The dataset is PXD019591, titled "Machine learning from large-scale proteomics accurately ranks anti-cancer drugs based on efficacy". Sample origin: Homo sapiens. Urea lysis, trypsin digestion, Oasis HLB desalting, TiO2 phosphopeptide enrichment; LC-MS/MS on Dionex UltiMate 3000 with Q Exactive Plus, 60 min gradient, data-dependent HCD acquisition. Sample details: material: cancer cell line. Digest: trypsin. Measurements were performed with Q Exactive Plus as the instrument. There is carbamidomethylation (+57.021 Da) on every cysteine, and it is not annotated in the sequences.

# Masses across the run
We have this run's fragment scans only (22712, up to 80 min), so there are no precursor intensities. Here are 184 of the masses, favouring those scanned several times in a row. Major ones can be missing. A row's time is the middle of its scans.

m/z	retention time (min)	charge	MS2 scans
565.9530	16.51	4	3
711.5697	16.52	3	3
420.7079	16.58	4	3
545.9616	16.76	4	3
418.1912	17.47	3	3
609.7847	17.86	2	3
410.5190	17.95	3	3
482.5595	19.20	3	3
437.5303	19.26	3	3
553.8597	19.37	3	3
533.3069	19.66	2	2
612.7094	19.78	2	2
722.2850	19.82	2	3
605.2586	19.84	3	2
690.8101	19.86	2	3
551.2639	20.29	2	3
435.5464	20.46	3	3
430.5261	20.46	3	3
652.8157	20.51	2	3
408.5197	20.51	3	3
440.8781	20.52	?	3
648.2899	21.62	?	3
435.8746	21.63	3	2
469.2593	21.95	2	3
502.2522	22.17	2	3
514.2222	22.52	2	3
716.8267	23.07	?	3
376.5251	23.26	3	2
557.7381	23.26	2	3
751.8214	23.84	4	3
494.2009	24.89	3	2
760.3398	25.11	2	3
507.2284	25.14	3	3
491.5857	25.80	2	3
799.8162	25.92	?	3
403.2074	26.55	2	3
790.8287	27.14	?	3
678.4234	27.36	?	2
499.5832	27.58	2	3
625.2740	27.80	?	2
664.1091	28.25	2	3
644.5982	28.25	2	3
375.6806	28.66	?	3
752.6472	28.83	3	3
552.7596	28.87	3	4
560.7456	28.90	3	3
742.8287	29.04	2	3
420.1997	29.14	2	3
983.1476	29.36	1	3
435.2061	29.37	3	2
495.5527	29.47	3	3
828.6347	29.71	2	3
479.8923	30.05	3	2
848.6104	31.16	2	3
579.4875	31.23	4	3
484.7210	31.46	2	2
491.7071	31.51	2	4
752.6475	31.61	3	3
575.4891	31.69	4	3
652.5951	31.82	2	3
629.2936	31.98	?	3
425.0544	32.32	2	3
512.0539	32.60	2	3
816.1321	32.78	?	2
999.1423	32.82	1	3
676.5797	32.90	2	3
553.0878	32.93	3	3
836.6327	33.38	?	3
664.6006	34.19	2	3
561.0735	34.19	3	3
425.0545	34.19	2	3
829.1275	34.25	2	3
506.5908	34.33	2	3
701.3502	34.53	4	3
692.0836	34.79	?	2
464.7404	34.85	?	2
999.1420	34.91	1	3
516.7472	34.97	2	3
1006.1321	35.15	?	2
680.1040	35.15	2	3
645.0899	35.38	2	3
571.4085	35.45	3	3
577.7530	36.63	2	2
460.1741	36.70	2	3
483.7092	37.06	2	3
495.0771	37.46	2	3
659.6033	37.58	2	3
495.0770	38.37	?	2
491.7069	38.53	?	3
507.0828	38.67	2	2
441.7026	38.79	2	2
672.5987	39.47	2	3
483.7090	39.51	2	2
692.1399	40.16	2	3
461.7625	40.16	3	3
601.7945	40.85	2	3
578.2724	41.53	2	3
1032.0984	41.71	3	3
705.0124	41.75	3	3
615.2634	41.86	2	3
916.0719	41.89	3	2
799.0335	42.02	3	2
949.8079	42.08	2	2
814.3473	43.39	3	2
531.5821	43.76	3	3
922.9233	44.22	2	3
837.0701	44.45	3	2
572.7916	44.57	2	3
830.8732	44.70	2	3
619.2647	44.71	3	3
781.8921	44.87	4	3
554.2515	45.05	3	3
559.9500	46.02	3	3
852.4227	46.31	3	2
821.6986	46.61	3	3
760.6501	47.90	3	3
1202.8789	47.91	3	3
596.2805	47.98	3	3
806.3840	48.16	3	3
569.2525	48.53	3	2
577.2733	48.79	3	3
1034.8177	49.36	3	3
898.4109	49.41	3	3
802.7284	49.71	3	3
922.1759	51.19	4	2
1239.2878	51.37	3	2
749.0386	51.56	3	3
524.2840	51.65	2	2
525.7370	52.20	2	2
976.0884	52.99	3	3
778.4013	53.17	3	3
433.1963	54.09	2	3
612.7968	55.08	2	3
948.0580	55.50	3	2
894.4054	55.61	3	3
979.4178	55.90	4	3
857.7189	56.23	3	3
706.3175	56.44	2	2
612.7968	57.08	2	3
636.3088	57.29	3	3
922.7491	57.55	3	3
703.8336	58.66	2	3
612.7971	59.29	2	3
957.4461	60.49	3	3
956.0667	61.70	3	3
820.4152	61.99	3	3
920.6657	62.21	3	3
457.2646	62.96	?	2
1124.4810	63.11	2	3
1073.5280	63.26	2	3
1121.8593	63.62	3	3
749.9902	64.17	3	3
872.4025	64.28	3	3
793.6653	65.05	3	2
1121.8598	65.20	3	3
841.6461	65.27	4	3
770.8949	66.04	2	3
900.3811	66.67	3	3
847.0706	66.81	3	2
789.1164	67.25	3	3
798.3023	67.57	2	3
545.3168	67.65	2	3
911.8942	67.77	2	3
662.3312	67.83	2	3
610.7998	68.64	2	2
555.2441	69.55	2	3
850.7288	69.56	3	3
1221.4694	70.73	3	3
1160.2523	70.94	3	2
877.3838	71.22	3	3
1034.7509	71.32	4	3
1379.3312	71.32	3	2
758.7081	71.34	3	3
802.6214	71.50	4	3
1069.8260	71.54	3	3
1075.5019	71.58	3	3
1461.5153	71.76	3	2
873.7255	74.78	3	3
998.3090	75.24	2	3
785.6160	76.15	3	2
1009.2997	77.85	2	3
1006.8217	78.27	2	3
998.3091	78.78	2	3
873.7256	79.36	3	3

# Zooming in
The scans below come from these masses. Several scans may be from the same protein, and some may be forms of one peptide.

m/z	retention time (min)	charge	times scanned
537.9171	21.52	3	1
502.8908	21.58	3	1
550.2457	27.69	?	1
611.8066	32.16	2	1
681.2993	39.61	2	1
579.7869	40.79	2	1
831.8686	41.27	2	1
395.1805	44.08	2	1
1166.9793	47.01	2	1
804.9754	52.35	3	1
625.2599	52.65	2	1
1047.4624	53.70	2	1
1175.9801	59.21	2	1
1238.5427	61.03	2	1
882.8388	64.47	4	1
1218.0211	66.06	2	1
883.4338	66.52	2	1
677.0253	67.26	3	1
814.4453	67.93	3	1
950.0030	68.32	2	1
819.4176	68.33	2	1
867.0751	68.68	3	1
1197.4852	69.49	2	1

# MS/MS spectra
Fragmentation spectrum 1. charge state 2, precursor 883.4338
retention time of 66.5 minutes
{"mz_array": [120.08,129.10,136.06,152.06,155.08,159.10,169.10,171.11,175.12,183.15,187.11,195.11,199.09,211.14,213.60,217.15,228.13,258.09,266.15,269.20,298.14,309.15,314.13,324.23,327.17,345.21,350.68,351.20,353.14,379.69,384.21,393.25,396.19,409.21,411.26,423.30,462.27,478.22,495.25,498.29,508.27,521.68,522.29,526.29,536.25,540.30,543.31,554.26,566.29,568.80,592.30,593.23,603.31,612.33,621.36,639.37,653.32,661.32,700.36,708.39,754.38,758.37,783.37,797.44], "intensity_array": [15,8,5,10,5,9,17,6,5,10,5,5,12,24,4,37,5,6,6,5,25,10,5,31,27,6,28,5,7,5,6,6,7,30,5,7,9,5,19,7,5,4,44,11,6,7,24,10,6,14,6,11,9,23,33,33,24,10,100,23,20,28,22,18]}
Match: VSEPLLSATSAS[Phospho]PTQVV, probability 85%; else VSEPLLSATS[Phospho]ASPTQVV, probability 5%
The fragments leave the site open.
Ions assigned under the best match: 217.15 y2 | 621.36 b6-H2O | 639.37 b6 | 324.23 PLL internal | 298.14 b3-H2O | 543.31 y5 | 612.33 y6-H3PO4 | 708.39 b7-H2O | 797.44 b8 | 169.10 b2-H2O | 526.29 b5 | 498.29 a5 | 345.21 y3 | 314.13 SEP internal | 187.11 b2 | 508.27 b5-H2O

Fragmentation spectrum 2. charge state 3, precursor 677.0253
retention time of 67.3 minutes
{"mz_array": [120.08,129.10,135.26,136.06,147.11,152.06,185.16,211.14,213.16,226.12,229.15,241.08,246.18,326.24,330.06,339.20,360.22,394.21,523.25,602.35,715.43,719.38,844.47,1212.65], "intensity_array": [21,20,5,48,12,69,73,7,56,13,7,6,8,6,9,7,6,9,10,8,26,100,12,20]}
Match: LVLPAPQIS[Phospho]DAELQEVVK, probability 99%
Ions assigned: 719.38 y13-H3PO4²⁺ | 185.16 a2 | 213.16 b2 | 715.43 y6 | 129.10 y1-H2O | 1212.65 y11-H3PO4 | 226.12 PQ internal | 844.47 y7 | 147.11 y1 | 394.21 PAPQ internal | 602.35 y5 | 246.18 y2 | 211.14 LP internal | 229.15 y2-NH3 | 339.20 PQI internal | 326.24 b3

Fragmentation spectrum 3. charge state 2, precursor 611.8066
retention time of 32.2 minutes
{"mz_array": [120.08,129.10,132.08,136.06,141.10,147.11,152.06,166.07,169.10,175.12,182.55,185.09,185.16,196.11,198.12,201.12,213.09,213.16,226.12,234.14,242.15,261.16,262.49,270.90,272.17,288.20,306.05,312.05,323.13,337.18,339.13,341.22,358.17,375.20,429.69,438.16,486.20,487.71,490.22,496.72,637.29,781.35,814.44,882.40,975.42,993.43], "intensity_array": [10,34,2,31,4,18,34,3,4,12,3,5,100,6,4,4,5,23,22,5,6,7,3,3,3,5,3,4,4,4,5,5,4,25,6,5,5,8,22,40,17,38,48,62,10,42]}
Match: VIQTGSFDNNK, probability 99%
Ions assigned: 185.16 a2 | 882.40 y8 | 993.43 y9-NH3 | 496.72 y9-H2O²⁺ | 781.35 y7 | 129.10 y1-H2O | 375.20 y3 | 213.16 b2 | 490.22 y4 | 147.11 y1 | 637.29 y5 | 120.08 F immonium | 261.16 y2 | 242.15 IQ internal | 341.22 b3 | 358.17 y3-NH3

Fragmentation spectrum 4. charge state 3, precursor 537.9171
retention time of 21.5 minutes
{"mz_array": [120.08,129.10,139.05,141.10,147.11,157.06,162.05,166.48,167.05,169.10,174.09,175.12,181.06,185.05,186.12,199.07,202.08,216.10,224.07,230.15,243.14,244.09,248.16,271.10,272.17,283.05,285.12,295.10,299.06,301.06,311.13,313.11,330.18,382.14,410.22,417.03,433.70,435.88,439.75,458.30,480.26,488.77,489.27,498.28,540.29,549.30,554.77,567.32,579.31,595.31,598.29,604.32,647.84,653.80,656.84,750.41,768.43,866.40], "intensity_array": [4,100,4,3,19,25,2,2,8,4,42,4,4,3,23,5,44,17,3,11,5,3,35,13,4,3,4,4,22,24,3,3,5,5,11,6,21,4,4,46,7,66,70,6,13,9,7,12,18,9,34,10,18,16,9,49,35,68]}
Match: NSSQSGGKPGSS[Phospho]PITK, probability 65%; else NSSQSGGKPGS[Phospho]SPITK, probability 25%
The fragments leave the site open.
Ions assigned under the best match: 129.10 y1-H2O | 866.40 y8 | 458.30 y4 | 202.08 b2 | 174.09 a2 | 248.16 y2 | 768.43 y8-H3PO4 | 598.29 y12²⁺ | 186.12 GK internal | 433.70 y8²⁺ | 147.11 y1 | 216.10 SQ internal | 653.80 y13-NH3²⁺ | 271.10 b3-H2O | 230.15 y2-H2O | 656.84 y14-H3PO4²⁺ | 549.30 y12-H3PO4²⁺ | 554.77 y11²⁺ | 243.14 GGK internal | 330.18 SGGK internal | 185.05 b2-NH3

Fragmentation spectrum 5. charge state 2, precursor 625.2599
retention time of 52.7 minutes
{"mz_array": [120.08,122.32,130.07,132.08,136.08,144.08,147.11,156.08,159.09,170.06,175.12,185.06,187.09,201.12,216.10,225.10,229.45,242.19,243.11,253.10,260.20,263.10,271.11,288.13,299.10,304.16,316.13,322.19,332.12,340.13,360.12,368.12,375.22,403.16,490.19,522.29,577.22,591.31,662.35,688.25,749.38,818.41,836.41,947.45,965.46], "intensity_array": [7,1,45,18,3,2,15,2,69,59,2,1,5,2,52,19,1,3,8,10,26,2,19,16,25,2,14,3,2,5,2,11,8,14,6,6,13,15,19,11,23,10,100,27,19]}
Match: WESSAS[Phospho]FDLK, probability 99%
Ions assigned: 836.41 y8-H3PO4 | 159.09 W immonium | 260.20 y2 | 749.38 y7-H3PO4 | 662.35 y6-H3PO4 | 965.46 y9-H3PO4 | 288.13 a2 | 591.31 y5-H3PO4 | 147.11 y1 | 403.16 b3 | 316.13 b2 | 375.22 y3 | 120.08 F immonium | 522.29 y4 | 490.19 b4 | 242.19 y2-H2O | 263.10 FD internal

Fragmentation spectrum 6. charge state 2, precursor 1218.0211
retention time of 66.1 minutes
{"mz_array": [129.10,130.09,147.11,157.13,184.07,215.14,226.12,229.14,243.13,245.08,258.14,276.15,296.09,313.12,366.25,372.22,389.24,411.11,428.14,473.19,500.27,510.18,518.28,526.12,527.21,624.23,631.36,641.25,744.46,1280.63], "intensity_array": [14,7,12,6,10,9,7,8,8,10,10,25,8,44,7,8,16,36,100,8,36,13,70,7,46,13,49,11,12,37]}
Match: S[Phospho]NEDVNSSELDEEYLIELEK, probability 99%
Ions assigned: 428.14 b4-H3PO4 | 518.28 y4 | 631.36 y5 | 527.21 b5-H3PO4 | 313.12 b3-H3PO4 | 1280.63 y10 | 500.27 y4-H2O | 276.15 y2 | 389.24 y3 | 129.10 y1-H2O | 744.46 y6 | 147.11 y1 | 641.25 b6-H3PO4 | 184.07 b2-H3PO4 | 245.08 ED internal | 258.14 y2-H2O | 215.14 EL-CO internal | 243.13 EL internal | 526.12 b4 | 130.09 y1-NH3

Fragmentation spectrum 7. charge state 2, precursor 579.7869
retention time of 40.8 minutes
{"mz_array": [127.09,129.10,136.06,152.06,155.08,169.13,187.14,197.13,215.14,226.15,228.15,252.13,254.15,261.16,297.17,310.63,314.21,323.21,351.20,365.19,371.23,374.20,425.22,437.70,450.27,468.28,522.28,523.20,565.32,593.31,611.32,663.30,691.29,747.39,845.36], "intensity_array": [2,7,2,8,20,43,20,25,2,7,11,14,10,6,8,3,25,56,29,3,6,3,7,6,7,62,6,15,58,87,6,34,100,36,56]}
Match: RAS[Phospho]AGPAPGPVV, probability 99%
Ions assigned: 691.29 b7 | 593.31 b7-H3PO4 | 468.28 y5 | 845.36 b9 | 169.13 PV-CO internal | 747.39 b9-H3PO4 | 663.30 a7 | 351.20 PGPV internal | 197.13 PV internal | 314.21 y3 | 155.08 GP internal | 523.20 b5 | 252.13 PGP internal | 228.15 b2 | 254.15 GPV internal | 297.17 b3-H3PO4 | 425.22 b5-H3PO4 | 522.28 b6-H3PO4 | 371.23 y4 | 310.63 b6²⁺ | 374.20 b9-H3PO4²⁺ | 127.09 GP-CO internal

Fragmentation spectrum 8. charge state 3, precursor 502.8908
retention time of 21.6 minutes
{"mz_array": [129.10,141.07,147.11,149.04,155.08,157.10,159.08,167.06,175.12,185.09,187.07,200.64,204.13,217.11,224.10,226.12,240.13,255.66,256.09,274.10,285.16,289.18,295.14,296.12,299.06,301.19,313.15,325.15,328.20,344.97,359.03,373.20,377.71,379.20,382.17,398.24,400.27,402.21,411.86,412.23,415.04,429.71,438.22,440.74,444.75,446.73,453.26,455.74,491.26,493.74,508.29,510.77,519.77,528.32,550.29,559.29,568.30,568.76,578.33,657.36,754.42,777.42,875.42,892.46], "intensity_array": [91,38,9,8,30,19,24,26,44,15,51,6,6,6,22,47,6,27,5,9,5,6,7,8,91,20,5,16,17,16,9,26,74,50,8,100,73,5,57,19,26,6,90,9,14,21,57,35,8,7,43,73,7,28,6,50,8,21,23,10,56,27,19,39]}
Match: ADSPGASS[Phospho]PEQPKR, probability 90%; else ADSPGAS[Phospho]SPEQPKR, probability 10%
The fragments leave the site open.
Ions assigned under the best match: 377.71 y6²⁺ | 400.27 y3 | 411.86 y11³⁺ | 754.42 y6 | 187.07 b2 | 175.12 y1 | 455.74 y8-H3PO4²⁺ | 528.32 y4 | 159.08 a2 | 568.76 y10²⁺ | 412.23 y7-H3PO4²⁺ | 657.36 y5 | 274.10 b3 | 568.30 y11-H3PO4²⁺ | 491.26 y9-H3PO4²⁺ | 519.77 y10-H3PO4²⁺ | 200.64 y3²⁺ | 313.15 SPGA internal | 256.09 b3-H2O

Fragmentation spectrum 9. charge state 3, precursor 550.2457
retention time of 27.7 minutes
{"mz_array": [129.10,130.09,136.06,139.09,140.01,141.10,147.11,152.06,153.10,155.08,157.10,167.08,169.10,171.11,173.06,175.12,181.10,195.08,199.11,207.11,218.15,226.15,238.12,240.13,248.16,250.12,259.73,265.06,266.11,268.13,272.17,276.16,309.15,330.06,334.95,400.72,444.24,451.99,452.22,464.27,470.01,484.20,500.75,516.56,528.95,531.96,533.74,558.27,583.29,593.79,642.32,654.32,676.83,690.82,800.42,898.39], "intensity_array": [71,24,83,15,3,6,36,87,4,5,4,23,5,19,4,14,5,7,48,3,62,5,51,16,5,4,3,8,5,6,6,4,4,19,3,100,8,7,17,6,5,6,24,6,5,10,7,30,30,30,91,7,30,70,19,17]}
Match: TPS[Phospho]PAAEDAREPEAK, probability 95%
Ions assigned: 400.72 y7²⁺ | 642.32 y12²⁺ | 129.10 y1-H2O | 218.15 y2 | 199.11 b2 | 147.11 y1 | 593.79 y11²⁺ | 676.83 y13-H3PO4²⁺ | 558.27 y10²⁺ | 130.09 y1-NH3 | 800.42 y7 | 171.11 a2 | 240.13 PAA internal | 265.06 PS[Phospho] internal | 444.24 y4 | 516.56 y14³⁺ | 268.13 b3-H3PO4 | 141.10 PA-CO internal | 484.20 PAAED internal | 181.10 b2-H2O | 169.10 PA internal

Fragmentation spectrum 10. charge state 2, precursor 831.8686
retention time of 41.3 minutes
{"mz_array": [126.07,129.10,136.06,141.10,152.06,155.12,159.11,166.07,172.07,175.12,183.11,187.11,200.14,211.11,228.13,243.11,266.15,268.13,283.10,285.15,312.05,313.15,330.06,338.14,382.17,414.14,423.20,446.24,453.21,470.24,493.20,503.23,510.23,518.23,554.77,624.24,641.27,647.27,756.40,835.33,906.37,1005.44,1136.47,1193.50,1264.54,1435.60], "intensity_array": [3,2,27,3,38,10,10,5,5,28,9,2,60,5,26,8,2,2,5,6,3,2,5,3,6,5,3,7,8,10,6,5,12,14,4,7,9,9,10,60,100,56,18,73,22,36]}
Match: NIGNAGMVAGMENNDR, probability 99%
Ions assigned: 906.37 y8 | 1193.50 y11 | 200.14 a2 | 835.33 y7 | 1005.44 y9 | 1435.60 y14 | 175.12 y1 | 228.13 b2 | 1264.54 y12 | 1136.47 y10 | 518.23 y4 | 510.23 b6-NH3 | 470.24 b5 | 641.27 b7-NH3 | 647.27 y5 | 453.21 b5-NH3 | 243.11 GNA internal | 285.15 b3 | 382.17 b4-NH3 | 211.11 b2-NH3 | 172.07 GN internal | 503.23 y9²⁺ | 268.13 b3-NH3

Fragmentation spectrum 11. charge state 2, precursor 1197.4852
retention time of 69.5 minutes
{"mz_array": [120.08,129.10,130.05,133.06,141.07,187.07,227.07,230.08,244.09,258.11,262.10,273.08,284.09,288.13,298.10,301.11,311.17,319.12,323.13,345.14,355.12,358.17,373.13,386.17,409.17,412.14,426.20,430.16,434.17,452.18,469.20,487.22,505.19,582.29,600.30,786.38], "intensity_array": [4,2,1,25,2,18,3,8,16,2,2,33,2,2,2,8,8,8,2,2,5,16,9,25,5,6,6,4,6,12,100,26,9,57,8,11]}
Match: [Carbamyl]-DNLTLWTSENQGDEGDAGEGEN, probability 40%
Ions assigned: 469.20 b4-H2O | 582.29 b5-H2O | 273.08 b2 | 487.22 b4 | 133.06 y1 | 386.17 b3 | 187.07 EG internal | 244.09 y2-H2O | 358.17 a3 | 786.38 b6 | 373.13 EGDA internal | 505.19 y5 | 319.12 y3 | 600.30 b5 | 301.11 y3-H2O | 430.16 y4-H2O | 258.11 AGE internal | 262.10 y2 | 288.13 WT internal

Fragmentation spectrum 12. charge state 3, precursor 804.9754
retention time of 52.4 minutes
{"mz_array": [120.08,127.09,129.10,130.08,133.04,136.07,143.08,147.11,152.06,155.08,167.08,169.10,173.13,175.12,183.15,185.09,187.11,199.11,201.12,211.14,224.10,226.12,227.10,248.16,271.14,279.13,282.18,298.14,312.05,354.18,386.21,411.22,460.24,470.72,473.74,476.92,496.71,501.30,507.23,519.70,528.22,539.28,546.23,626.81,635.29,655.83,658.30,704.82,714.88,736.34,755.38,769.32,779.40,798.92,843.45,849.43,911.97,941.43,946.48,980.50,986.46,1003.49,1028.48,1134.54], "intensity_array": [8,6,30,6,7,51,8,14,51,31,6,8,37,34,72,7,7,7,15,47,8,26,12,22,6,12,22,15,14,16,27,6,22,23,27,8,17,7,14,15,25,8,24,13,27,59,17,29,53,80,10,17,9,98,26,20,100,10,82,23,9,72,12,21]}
Match: [Acetyl]-AS[Phospho]PEHPGS[Phospho]PGCMGPITQCTAR, probability 90%
Ions assigned: 946.48 y8 | 736.34 y6 | 1003.49 y9 | 175.12 y1 | 473.74 y8²⁺ | 635.29 y5 | 546.23 b5-H3PO4 | 1134.54 y10 | 849.43 y7 | 507.23 y4 | 133.04 C(cam) immonium

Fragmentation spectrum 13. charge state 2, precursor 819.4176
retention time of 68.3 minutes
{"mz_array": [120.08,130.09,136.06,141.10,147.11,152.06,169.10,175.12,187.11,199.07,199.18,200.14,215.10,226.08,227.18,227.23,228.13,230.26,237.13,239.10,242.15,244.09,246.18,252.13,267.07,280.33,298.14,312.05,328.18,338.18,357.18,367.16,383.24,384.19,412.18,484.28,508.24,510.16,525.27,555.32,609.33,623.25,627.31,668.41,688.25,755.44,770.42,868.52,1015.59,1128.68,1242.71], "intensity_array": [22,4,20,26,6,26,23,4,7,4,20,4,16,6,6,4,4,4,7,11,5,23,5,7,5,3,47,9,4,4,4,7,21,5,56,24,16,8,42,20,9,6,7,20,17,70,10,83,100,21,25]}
Match: S[Phospho]VENLFLSLATHVK, probability 99%
Ions assigned: 1015.59 y9 | 868.52 y8 | 755.44 y7 | 412.18 b4-H3PO4 | 298.14 b3-H3PO4 | 525.27 b5-H3PO4 | 1242.71 y11 | 484.28 y4 | 244.09 EN internal | 169.10 b2-H3PO4 | 120.08 F immonium | 383.24 y3 | 1128.68 y10 | 668.41 y6 | 555.32 y5 | 770.42 prec-H3PO4²⁺ | 510.16 b4 | 237.13 HV internal | 623.25 b5 | 226.08 EN-H2O internal | 147.11 y1 | 267.07 b2 | 246.18 y2 | 130.09 y1-NH3 | 200.14 NL-CO internal | 228.13 NL internal | 338.18 THV internal | 357.18 ENL internal

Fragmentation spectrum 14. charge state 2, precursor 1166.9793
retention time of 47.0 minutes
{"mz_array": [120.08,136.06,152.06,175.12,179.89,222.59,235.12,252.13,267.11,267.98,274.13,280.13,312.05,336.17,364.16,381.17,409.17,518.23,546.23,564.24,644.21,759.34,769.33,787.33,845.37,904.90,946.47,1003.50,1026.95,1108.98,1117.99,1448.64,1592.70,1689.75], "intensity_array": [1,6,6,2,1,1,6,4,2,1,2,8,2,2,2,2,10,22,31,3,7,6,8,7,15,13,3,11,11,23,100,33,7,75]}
Compared with scan 12, this peptide measures about 79.96 Da lighter. Recurring here: that scan's y1, y8 and y9.
Match: [Acetyl]-AS[Phospho]PEHPGSPGCMGPITQCTAR, probability 90%
Ions assigned: 1117.99 prec-H3PO4²⁺ | 1689.75 y16 | 1448.64 y13 | 546.23 b5-H3PO4 | 518.23 PEHPG internal | 845.37 y16²⁺ | 904.90 y17-H2O²⁺ | 1026.95 y19²⁺ | 1003.50 y9 | 409.17 b4-H3PO4 | 280.13 b3-H3PO4 | 1592.70 y15 | 787.33 b8-H3PO4 | 644.21 b5 | 235.12 HP internal | 759.34 y14-H2O²⁺ | 946.47 y8 | 364.16 PEH internal | 175.12 y1 | 267.11 EH internal

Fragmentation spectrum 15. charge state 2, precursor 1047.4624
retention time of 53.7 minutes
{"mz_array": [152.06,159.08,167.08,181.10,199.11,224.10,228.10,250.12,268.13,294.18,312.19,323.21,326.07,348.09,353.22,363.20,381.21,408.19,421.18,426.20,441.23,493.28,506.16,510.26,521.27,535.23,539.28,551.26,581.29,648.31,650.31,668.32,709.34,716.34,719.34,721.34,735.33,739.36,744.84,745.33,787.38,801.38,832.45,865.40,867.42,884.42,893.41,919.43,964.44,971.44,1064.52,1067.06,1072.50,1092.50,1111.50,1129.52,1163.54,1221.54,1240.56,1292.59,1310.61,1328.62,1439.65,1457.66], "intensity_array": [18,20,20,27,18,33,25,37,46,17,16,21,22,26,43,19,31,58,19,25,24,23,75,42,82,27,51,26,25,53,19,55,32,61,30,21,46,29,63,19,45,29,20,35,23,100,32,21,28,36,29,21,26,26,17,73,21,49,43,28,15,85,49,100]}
Match: SAS[Phospho]PTIEAQGTSPAHDNIAF, probability 98%
Ions assigned: 884.42 y8 | 1457.66 y14 | 1328.62 y13 | 506.16 b5-H2O | 1129.52 y11 | 716.34 y6 | 668.32 b7-H3PO4 | 648.31 PAHDNI internal | 539.28 b6-H3PO4 | 1439.65 y14-H2O | 1240.56 y12-NH3 | 709.34 b15-H3PO4²⁺ | 739.36 b8-H3PO4 | 535.23 PAHDN internal | 181.10 PT-H2O internal | 1072.50 y10 | 426.20 b5-H3PO4 | 228.10 b3-H3PO4 | 441.23 PTIE internal | 867.42 b9-H3PO4 | 326.07 b3 | 919.43 y18-H3PO4²⁺ | 159.08 b2 | 421.18 PAHD internal | 199.11 PT internal | 294.18 PTI-H2O internal | 312.19 PTI internal | 1310.61 y13-H2O

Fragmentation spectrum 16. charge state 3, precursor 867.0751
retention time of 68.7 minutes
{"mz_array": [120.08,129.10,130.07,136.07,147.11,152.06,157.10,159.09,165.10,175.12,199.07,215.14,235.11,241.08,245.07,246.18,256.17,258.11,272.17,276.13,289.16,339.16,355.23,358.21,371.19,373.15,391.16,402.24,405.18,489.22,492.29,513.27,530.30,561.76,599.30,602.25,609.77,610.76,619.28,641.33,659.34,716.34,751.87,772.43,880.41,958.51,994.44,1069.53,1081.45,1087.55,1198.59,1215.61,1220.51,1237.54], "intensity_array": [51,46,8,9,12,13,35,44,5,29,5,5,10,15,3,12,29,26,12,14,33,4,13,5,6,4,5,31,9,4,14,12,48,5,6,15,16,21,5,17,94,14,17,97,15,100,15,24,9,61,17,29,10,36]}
Match: [Carbamyl]-IVVHCNNNQDFQEWLEQLNR, probability 90%
Ions assigned: 958.51 y7 | 772.43 y6 | 659.34 y5 | 1087.55 y8 | 120.08 F immonium | 530.30 y4 | 129.10 a1 | 159.09 W immonium | 1237.54 b10 | 157.10 b1 | 289.16 y2 | 402.24 y3 | 256.17 b2 | 175.12 y1 | 1215.61 y9 | 258.11 QE internal | 1069.53 y8-H2O | 610.76 b10-NH3²⁺ | 641.33 y5-H2O | 1198.59 y9-NH3 | 994.44 b8 | 880.41 b7 | 492.29 b4 | 276.13 FQ internal | 355.23 b3 | 513.27 y4-NH3 | 1220.51 b10-NH3 | 405.18 FQE internal | 371.19 LEQ internal | 599.30 y9-H2O²⁺ | 391.16 QDF internal | 561.76 b9²⁺ | 489.22 b8-NH3²⁺

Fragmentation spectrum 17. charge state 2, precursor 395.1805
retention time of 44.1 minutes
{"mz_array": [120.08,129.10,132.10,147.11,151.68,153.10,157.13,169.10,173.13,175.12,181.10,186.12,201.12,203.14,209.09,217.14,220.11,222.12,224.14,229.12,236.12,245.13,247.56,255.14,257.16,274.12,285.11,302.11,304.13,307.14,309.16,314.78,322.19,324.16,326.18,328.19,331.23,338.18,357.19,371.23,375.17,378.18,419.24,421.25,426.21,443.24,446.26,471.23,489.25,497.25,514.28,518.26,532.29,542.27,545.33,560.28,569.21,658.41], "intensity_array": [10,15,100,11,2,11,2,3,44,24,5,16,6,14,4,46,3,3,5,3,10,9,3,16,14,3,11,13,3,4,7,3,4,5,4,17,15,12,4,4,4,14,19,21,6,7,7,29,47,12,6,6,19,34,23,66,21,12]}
Match: KGS[Phospho]FSAL, probability 80%; else KGSFS[Phospho]AL, probability 15%
The fragments leave the site open.
Ions assigned under the best match: 132.10 y1 | 560.28 b6-H3PO4 | 489.25 b5-H3PO4 | 569.21 b5-H2O | 186.12 b2 | 255.14 b3-H3PO4 | 203.14 y2 | 285.11 b5-H2O²⁺ | 120.08 F immonium | 169.10 b2-NH3

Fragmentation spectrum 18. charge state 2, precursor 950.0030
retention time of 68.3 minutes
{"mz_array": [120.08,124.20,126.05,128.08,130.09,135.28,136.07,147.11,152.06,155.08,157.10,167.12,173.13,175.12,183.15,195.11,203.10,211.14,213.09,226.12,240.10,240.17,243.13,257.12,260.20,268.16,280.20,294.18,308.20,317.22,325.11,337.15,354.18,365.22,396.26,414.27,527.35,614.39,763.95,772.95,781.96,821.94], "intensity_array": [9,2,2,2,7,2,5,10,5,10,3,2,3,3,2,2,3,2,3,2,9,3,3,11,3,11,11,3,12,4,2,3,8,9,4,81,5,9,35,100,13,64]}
Match: QQPPLGPSSS[Phospho]LLSLPGLK, probability 40%; else QQPPLGPSS[Phospho]SLLSLPGLK, probability 30%; else QQPPLGPS[Phospho]SSLLSLPGLK, probability 15%
The fragments leave the site open.
Ions assigned under the best match: 772.95 y16-H3PO4²⁺ | 414.27 y4 | 821.94 y16²⁺ | 308.20 PPL internal | 257.12 b2 | 268.16 PLG internal | 155.08 GP internal | 147.11 y1 | 614.39 y6 | 365.22 PPLG internal | 240.10 b2-NH3 | 354.18 b3 | 130.09 y1-NH3 | 527.35 y5 | 317.22 y3 | 337.15 b3-NH3 | 260.20 y2 | 183.15 PL-CO internal | 195.11 PP internal | 211.14 PL internal | 226.12 QP internal | 167.12 PP-CO internal

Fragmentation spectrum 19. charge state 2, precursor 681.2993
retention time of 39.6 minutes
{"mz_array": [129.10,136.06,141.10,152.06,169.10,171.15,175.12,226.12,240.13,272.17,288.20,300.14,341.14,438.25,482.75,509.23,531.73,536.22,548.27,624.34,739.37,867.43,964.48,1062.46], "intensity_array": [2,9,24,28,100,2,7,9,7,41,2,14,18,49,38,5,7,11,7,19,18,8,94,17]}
Match: PAMPQDSVPS[Phospho]PR, probability 99%
Ions assigned: 169.10 b2 | 964.48 y9-H3PO4 | 438.25 y4-H3PO4 | 272.17 y2 | 482.75 y9-H3PO4²⁺ | 141.10 a2 | 624.34 y6-H3PO4 | 739.37 y7-H3PO4 | 341.14 PQD internal | 1062.46 y9 | 300.14 b3 | 536.22 y4 | 226.12 PQ internal | 867.43 y8-H3PO4 | 548.27 y10-H3PO4²⁺ | 175.12 y1 | 531.73 y9²⁺

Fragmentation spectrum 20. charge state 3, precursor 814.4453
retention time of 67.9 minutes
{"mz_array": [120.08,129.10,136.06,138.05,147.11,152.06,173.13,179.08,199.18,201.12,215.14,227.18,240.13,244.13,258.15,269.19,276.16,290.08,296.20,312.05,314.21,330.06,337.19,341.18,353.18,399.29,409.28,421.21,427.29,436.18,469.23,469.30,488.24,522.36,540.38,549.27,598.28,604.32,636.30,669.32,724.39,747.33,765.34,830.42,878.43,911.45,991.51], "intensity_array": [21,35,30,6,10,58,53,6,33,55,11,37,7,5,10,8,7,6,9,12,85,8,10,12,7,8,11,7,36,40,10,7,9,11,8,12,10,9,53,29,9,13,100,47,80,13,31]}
Match: SLLLILEPDKQEALIESLCEK, probability 99%
Ions assigned: 765.34 y6 | 314.21 b3 | 878.43 y7 | 201.12 b2 | 636.30 y5 | 173.13 a2 | 830.42 y14²⁺ | 436.18 y3 | 227.18 LL internal | 427.29 b4 | 129.10 y1-H2O | 199.18 LL-CO internal | 991.51 y8 | 669.32 PDKQEA internal | 747.33 y6-H2O | 549.27 y4 | 341.18 PDK internal | 522.36 b5-H2O | 409.28 b4-H2O | 147.11 y1 | 258.15 y2-H2O | 598.28 PDKQE internal | 296.20 b3-H2O | 540.38 b5 | 276.16 y2 | 290.08 CE internal | 244.13 DK internal

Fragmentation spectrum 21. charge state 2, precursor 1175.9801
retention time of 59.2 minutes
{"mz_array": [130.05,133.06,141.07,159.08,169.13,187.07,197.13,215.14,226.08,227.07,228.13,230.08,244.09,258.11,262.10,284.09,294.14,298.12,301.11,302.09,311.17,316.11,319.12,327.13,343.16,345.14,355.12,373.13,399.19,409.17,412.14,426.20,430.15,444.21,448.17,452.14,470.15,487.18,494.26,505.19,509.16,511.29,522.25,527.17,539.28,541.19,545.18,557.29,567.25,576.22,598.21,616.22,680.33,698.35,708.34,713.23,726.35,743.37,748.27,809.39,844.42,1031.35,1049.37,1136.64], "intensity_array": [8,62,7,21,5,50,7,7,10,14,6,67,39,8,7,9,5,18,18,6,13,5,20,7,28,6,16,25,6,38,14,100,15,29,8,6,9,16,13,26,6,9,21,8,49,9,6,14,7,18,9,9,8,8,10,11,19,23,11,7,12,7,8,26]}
Match: DNLTLWTSENQGDEGDAGEGEN, probability 99%
Ions assigned: 426.20 b4-H2O | 230.08 b2 | 133.06 y1 | 187.07 EG internal | 539.28 b5-H2O | 244.09 y2-H2O | 444.21 b4 | 343.16 b3 | 505.19 y5 | 373.13 EGDA internal | 743.37 b6 | 319.12 y3 | 726.35 b6-NH3 | 301.11 y3-H2O | 576.22 y6 | 487.18 y5-H2O | 430.15 y4-H2O | 557.29 b5 | 844.42 b7 | 748.27 y8 | 1049.37 y11 | 258.11 AGE internal | 448.17 y4 | 215.14 LT internal | 262.10 y2 | 197.13 LT-H2O internal | 1031.35 y11-H2O | 228.13 NL internal | 316.11 EGE internal

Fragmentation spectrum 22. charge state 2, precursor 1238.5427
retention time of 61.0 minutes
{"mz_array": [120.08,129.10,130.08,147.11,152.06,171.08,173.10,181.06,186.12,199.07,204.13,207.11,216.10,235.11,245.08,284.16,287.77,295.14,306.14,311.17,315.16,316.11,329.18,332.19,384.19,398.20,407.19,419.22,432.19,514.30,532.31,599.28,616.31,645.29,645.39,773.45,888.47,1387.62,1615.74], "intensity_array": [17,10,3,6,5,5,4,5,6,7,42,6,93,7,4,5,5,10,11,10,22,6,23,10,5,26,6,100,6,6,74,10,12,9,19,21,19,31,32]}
Match: SQLSFAEDIS[Phospho]ADEDDQILSQGK, probability 98%
Ions assigned: 419.22 y4 | 216.10 b2 | 532.31 y5 | 204.13 y2 | 1615.74 y15-H3PO4 | 1387.62 y13-H3PO4 | 398.20 b4-H2O | 329.18 b3 | 315.16 y3-NH3 | 773.45 y7 | 645.39 y6 | 120.08 F immonium | 616.31 b6-H2O | 306.14 SFA internal | 332.19 y3 | 129.10 y1-H2O | 311.17 b3-H2O | 235.11 SF internal | 199.07 b2-NH3 | 207.11 SF-CO internal | 514.30 y5-H2O | 147.11 y1 | 186.12 y2-H2O | 316.11 AED internal | 245.08 ED internal | 130.08 y1-NH3

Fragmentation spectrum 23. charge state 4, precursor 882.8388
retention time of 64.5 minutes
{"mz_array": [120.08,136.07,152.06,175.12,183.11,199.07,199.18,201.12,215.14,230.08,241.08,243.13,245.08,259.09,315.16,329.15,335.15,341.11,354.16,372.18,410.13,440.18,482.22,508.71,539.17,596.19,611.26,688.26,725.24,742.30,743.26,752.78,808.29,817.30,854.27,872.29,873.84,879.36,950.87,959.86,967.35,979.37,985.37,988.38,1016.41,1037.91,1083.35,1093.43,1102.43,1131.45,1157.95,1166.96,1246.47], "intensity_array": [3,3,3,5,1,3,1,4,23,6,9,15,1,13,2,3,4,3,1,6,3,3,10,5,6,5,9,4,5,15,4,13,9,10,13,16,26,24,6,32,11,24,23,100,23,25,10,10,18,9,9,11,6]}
Match: EDNS[Phospho]EGEEILEEVGGDLEEEDDHHMEFCR, probability 99%
Ions assigned: 988.38 y16²⁺ | 959.86 y15²⁺ | 873.84 y13²⁺ | 1037.91 y17²⁺ | 979.37 y16-H2O²⁺ | 879.36 y6 | 1016.41 y7 | 985.37 b9-H3PO4 | 215.14 EI-CO internal | 1102.43 y18²⁺ | 872.29 b8-H3PO4 | 742.30 y5 | 243.13 EI internal | 752.78 y11²⁺ | 259.09 EE internal | 1166.96 y19²⁺ | 1083.35 b9 | 482.22 y3 | 1093.43 y18-H2O²⁺ | 817.30 y12²⁺ | 611.26 y4 | 1131.45 y8 | 1157.95 y19-H2O²⁺ | 808.29 y12-H2O²⁺ | 241.08 EE-H2O internal | 950.87 y15-H2O²⁺ | 372.18 EEI internal | 1246.47 y9 | 175.12 y1 | 508.71 y7²⁺ | 688.26 y10²⁺ | 335.15 y2 | 341.11 b3-H2O | 440.18 y6²⁺ | 120.08 F immonium | 329.15 VGGD internal | 354.16 EEI-H2O internal | 245.08 b2

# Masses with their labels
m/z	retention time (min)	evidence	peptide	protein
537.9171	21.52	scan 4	NSSQSGGKPGSS[Phospho]PITK (site uncertain)	MED1
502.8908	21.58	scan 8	ADSPGASS[Phospho]PEQPKR (site uncertain)	ELF1
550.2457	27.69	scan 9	TPS[Phospho]PAAEDAREPEAK	SYMPK
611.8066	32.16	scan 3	VIQTGSFDNNK	SNX20
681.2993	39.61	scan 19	PAMPQDSVPS[Phospho]PR	ACLY
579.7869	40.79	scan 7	RAS[Phospho]AGPAPGPVV	TBC1D10B
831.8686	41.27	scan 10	NIGNAGMVAGMENNDR	IRAG2
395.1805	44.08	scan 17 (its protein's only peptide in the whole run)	KGS[Phospho]FSAL (site uncertain)	CUL4A (rests on one peptide)
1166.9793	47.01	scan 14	[Acetyl]-AS[Phospho]PEHPGSPGCMGPITQCTAR	SNX20
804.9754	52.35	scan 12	[Acetyl]-AS[Phospho]PEHPGS[Phospho]PGCMGPITQCTAR	SNX20
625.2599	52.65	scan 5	WESSAS[Phospho]FDLK	ARHGEF18
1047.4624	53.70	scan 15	SAS[Phospho]PTIEAQGTSPAHDNIAF	IRAG2
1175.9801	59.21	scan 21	DNLTLWTSENQGDEGDAGEGEN	YWHAB
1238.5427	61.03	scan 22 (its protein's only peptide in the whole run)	SQLSFAEDIS[Phospho]ADEDDQILSQGK	RRP1B (rests on one peptide)
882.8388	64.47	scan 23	EDNS[Phospho]EGEEILEEVGGDLEEEDDHHMEFCR	CHD4
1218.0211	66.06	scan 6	S[Phospho]NEDVNSSELDEEYLIELEK	TTC1
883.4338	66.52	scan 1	VSEPLLSATSAS[Phospho]PTQVV (site uncertain)	MRTFA
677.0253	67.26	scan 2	LVLPAPQIS[Phospho]DAELQEVVK	CDC5L
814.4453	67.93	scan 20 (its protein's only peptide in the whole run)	SLLLILEPDKQEALIESLCEK	EIF3M (rests on one peptide)
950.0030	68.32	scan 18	QQPPLGPSSS[Phospho]LLSLPGLK (site uncertain)	TBC1D10B
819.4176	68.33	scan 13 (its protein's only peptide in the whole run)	S[Phospho]VENLFLSLATHVK	SYTL3 (rests on one peptide)
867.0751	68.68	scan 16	[Carbamyl]-IVVHCNNNQDFQEWLEQLNR	ARHGEF6
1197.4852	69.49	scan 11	[Carbamyl]-DNLTLWTSENQGDEGDAGEGEN (only a guess)	YWHAB, if the peptide is right

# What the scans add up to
- Scans 3, 12 and 14: 2 peptides of Sorting nexin-20 (SNX20, Q7Z614). These scans cover residues 2-22 and 100-110 of its 316 residues.
- Scans 7 and 18: 2 peptides of TBC1 domain family member 10B (TBC1D10B, Q4KMP7). These scans cover residues 649-666 and 685-696 of its 808 residues.
- Scans 10 and 15: 2 peptides of Inositol 1,4,5-triphosphate receptor associated 2 (IRAG2, Q12912). These scans cover residues 129-148 and 382-397 of its 555 residues.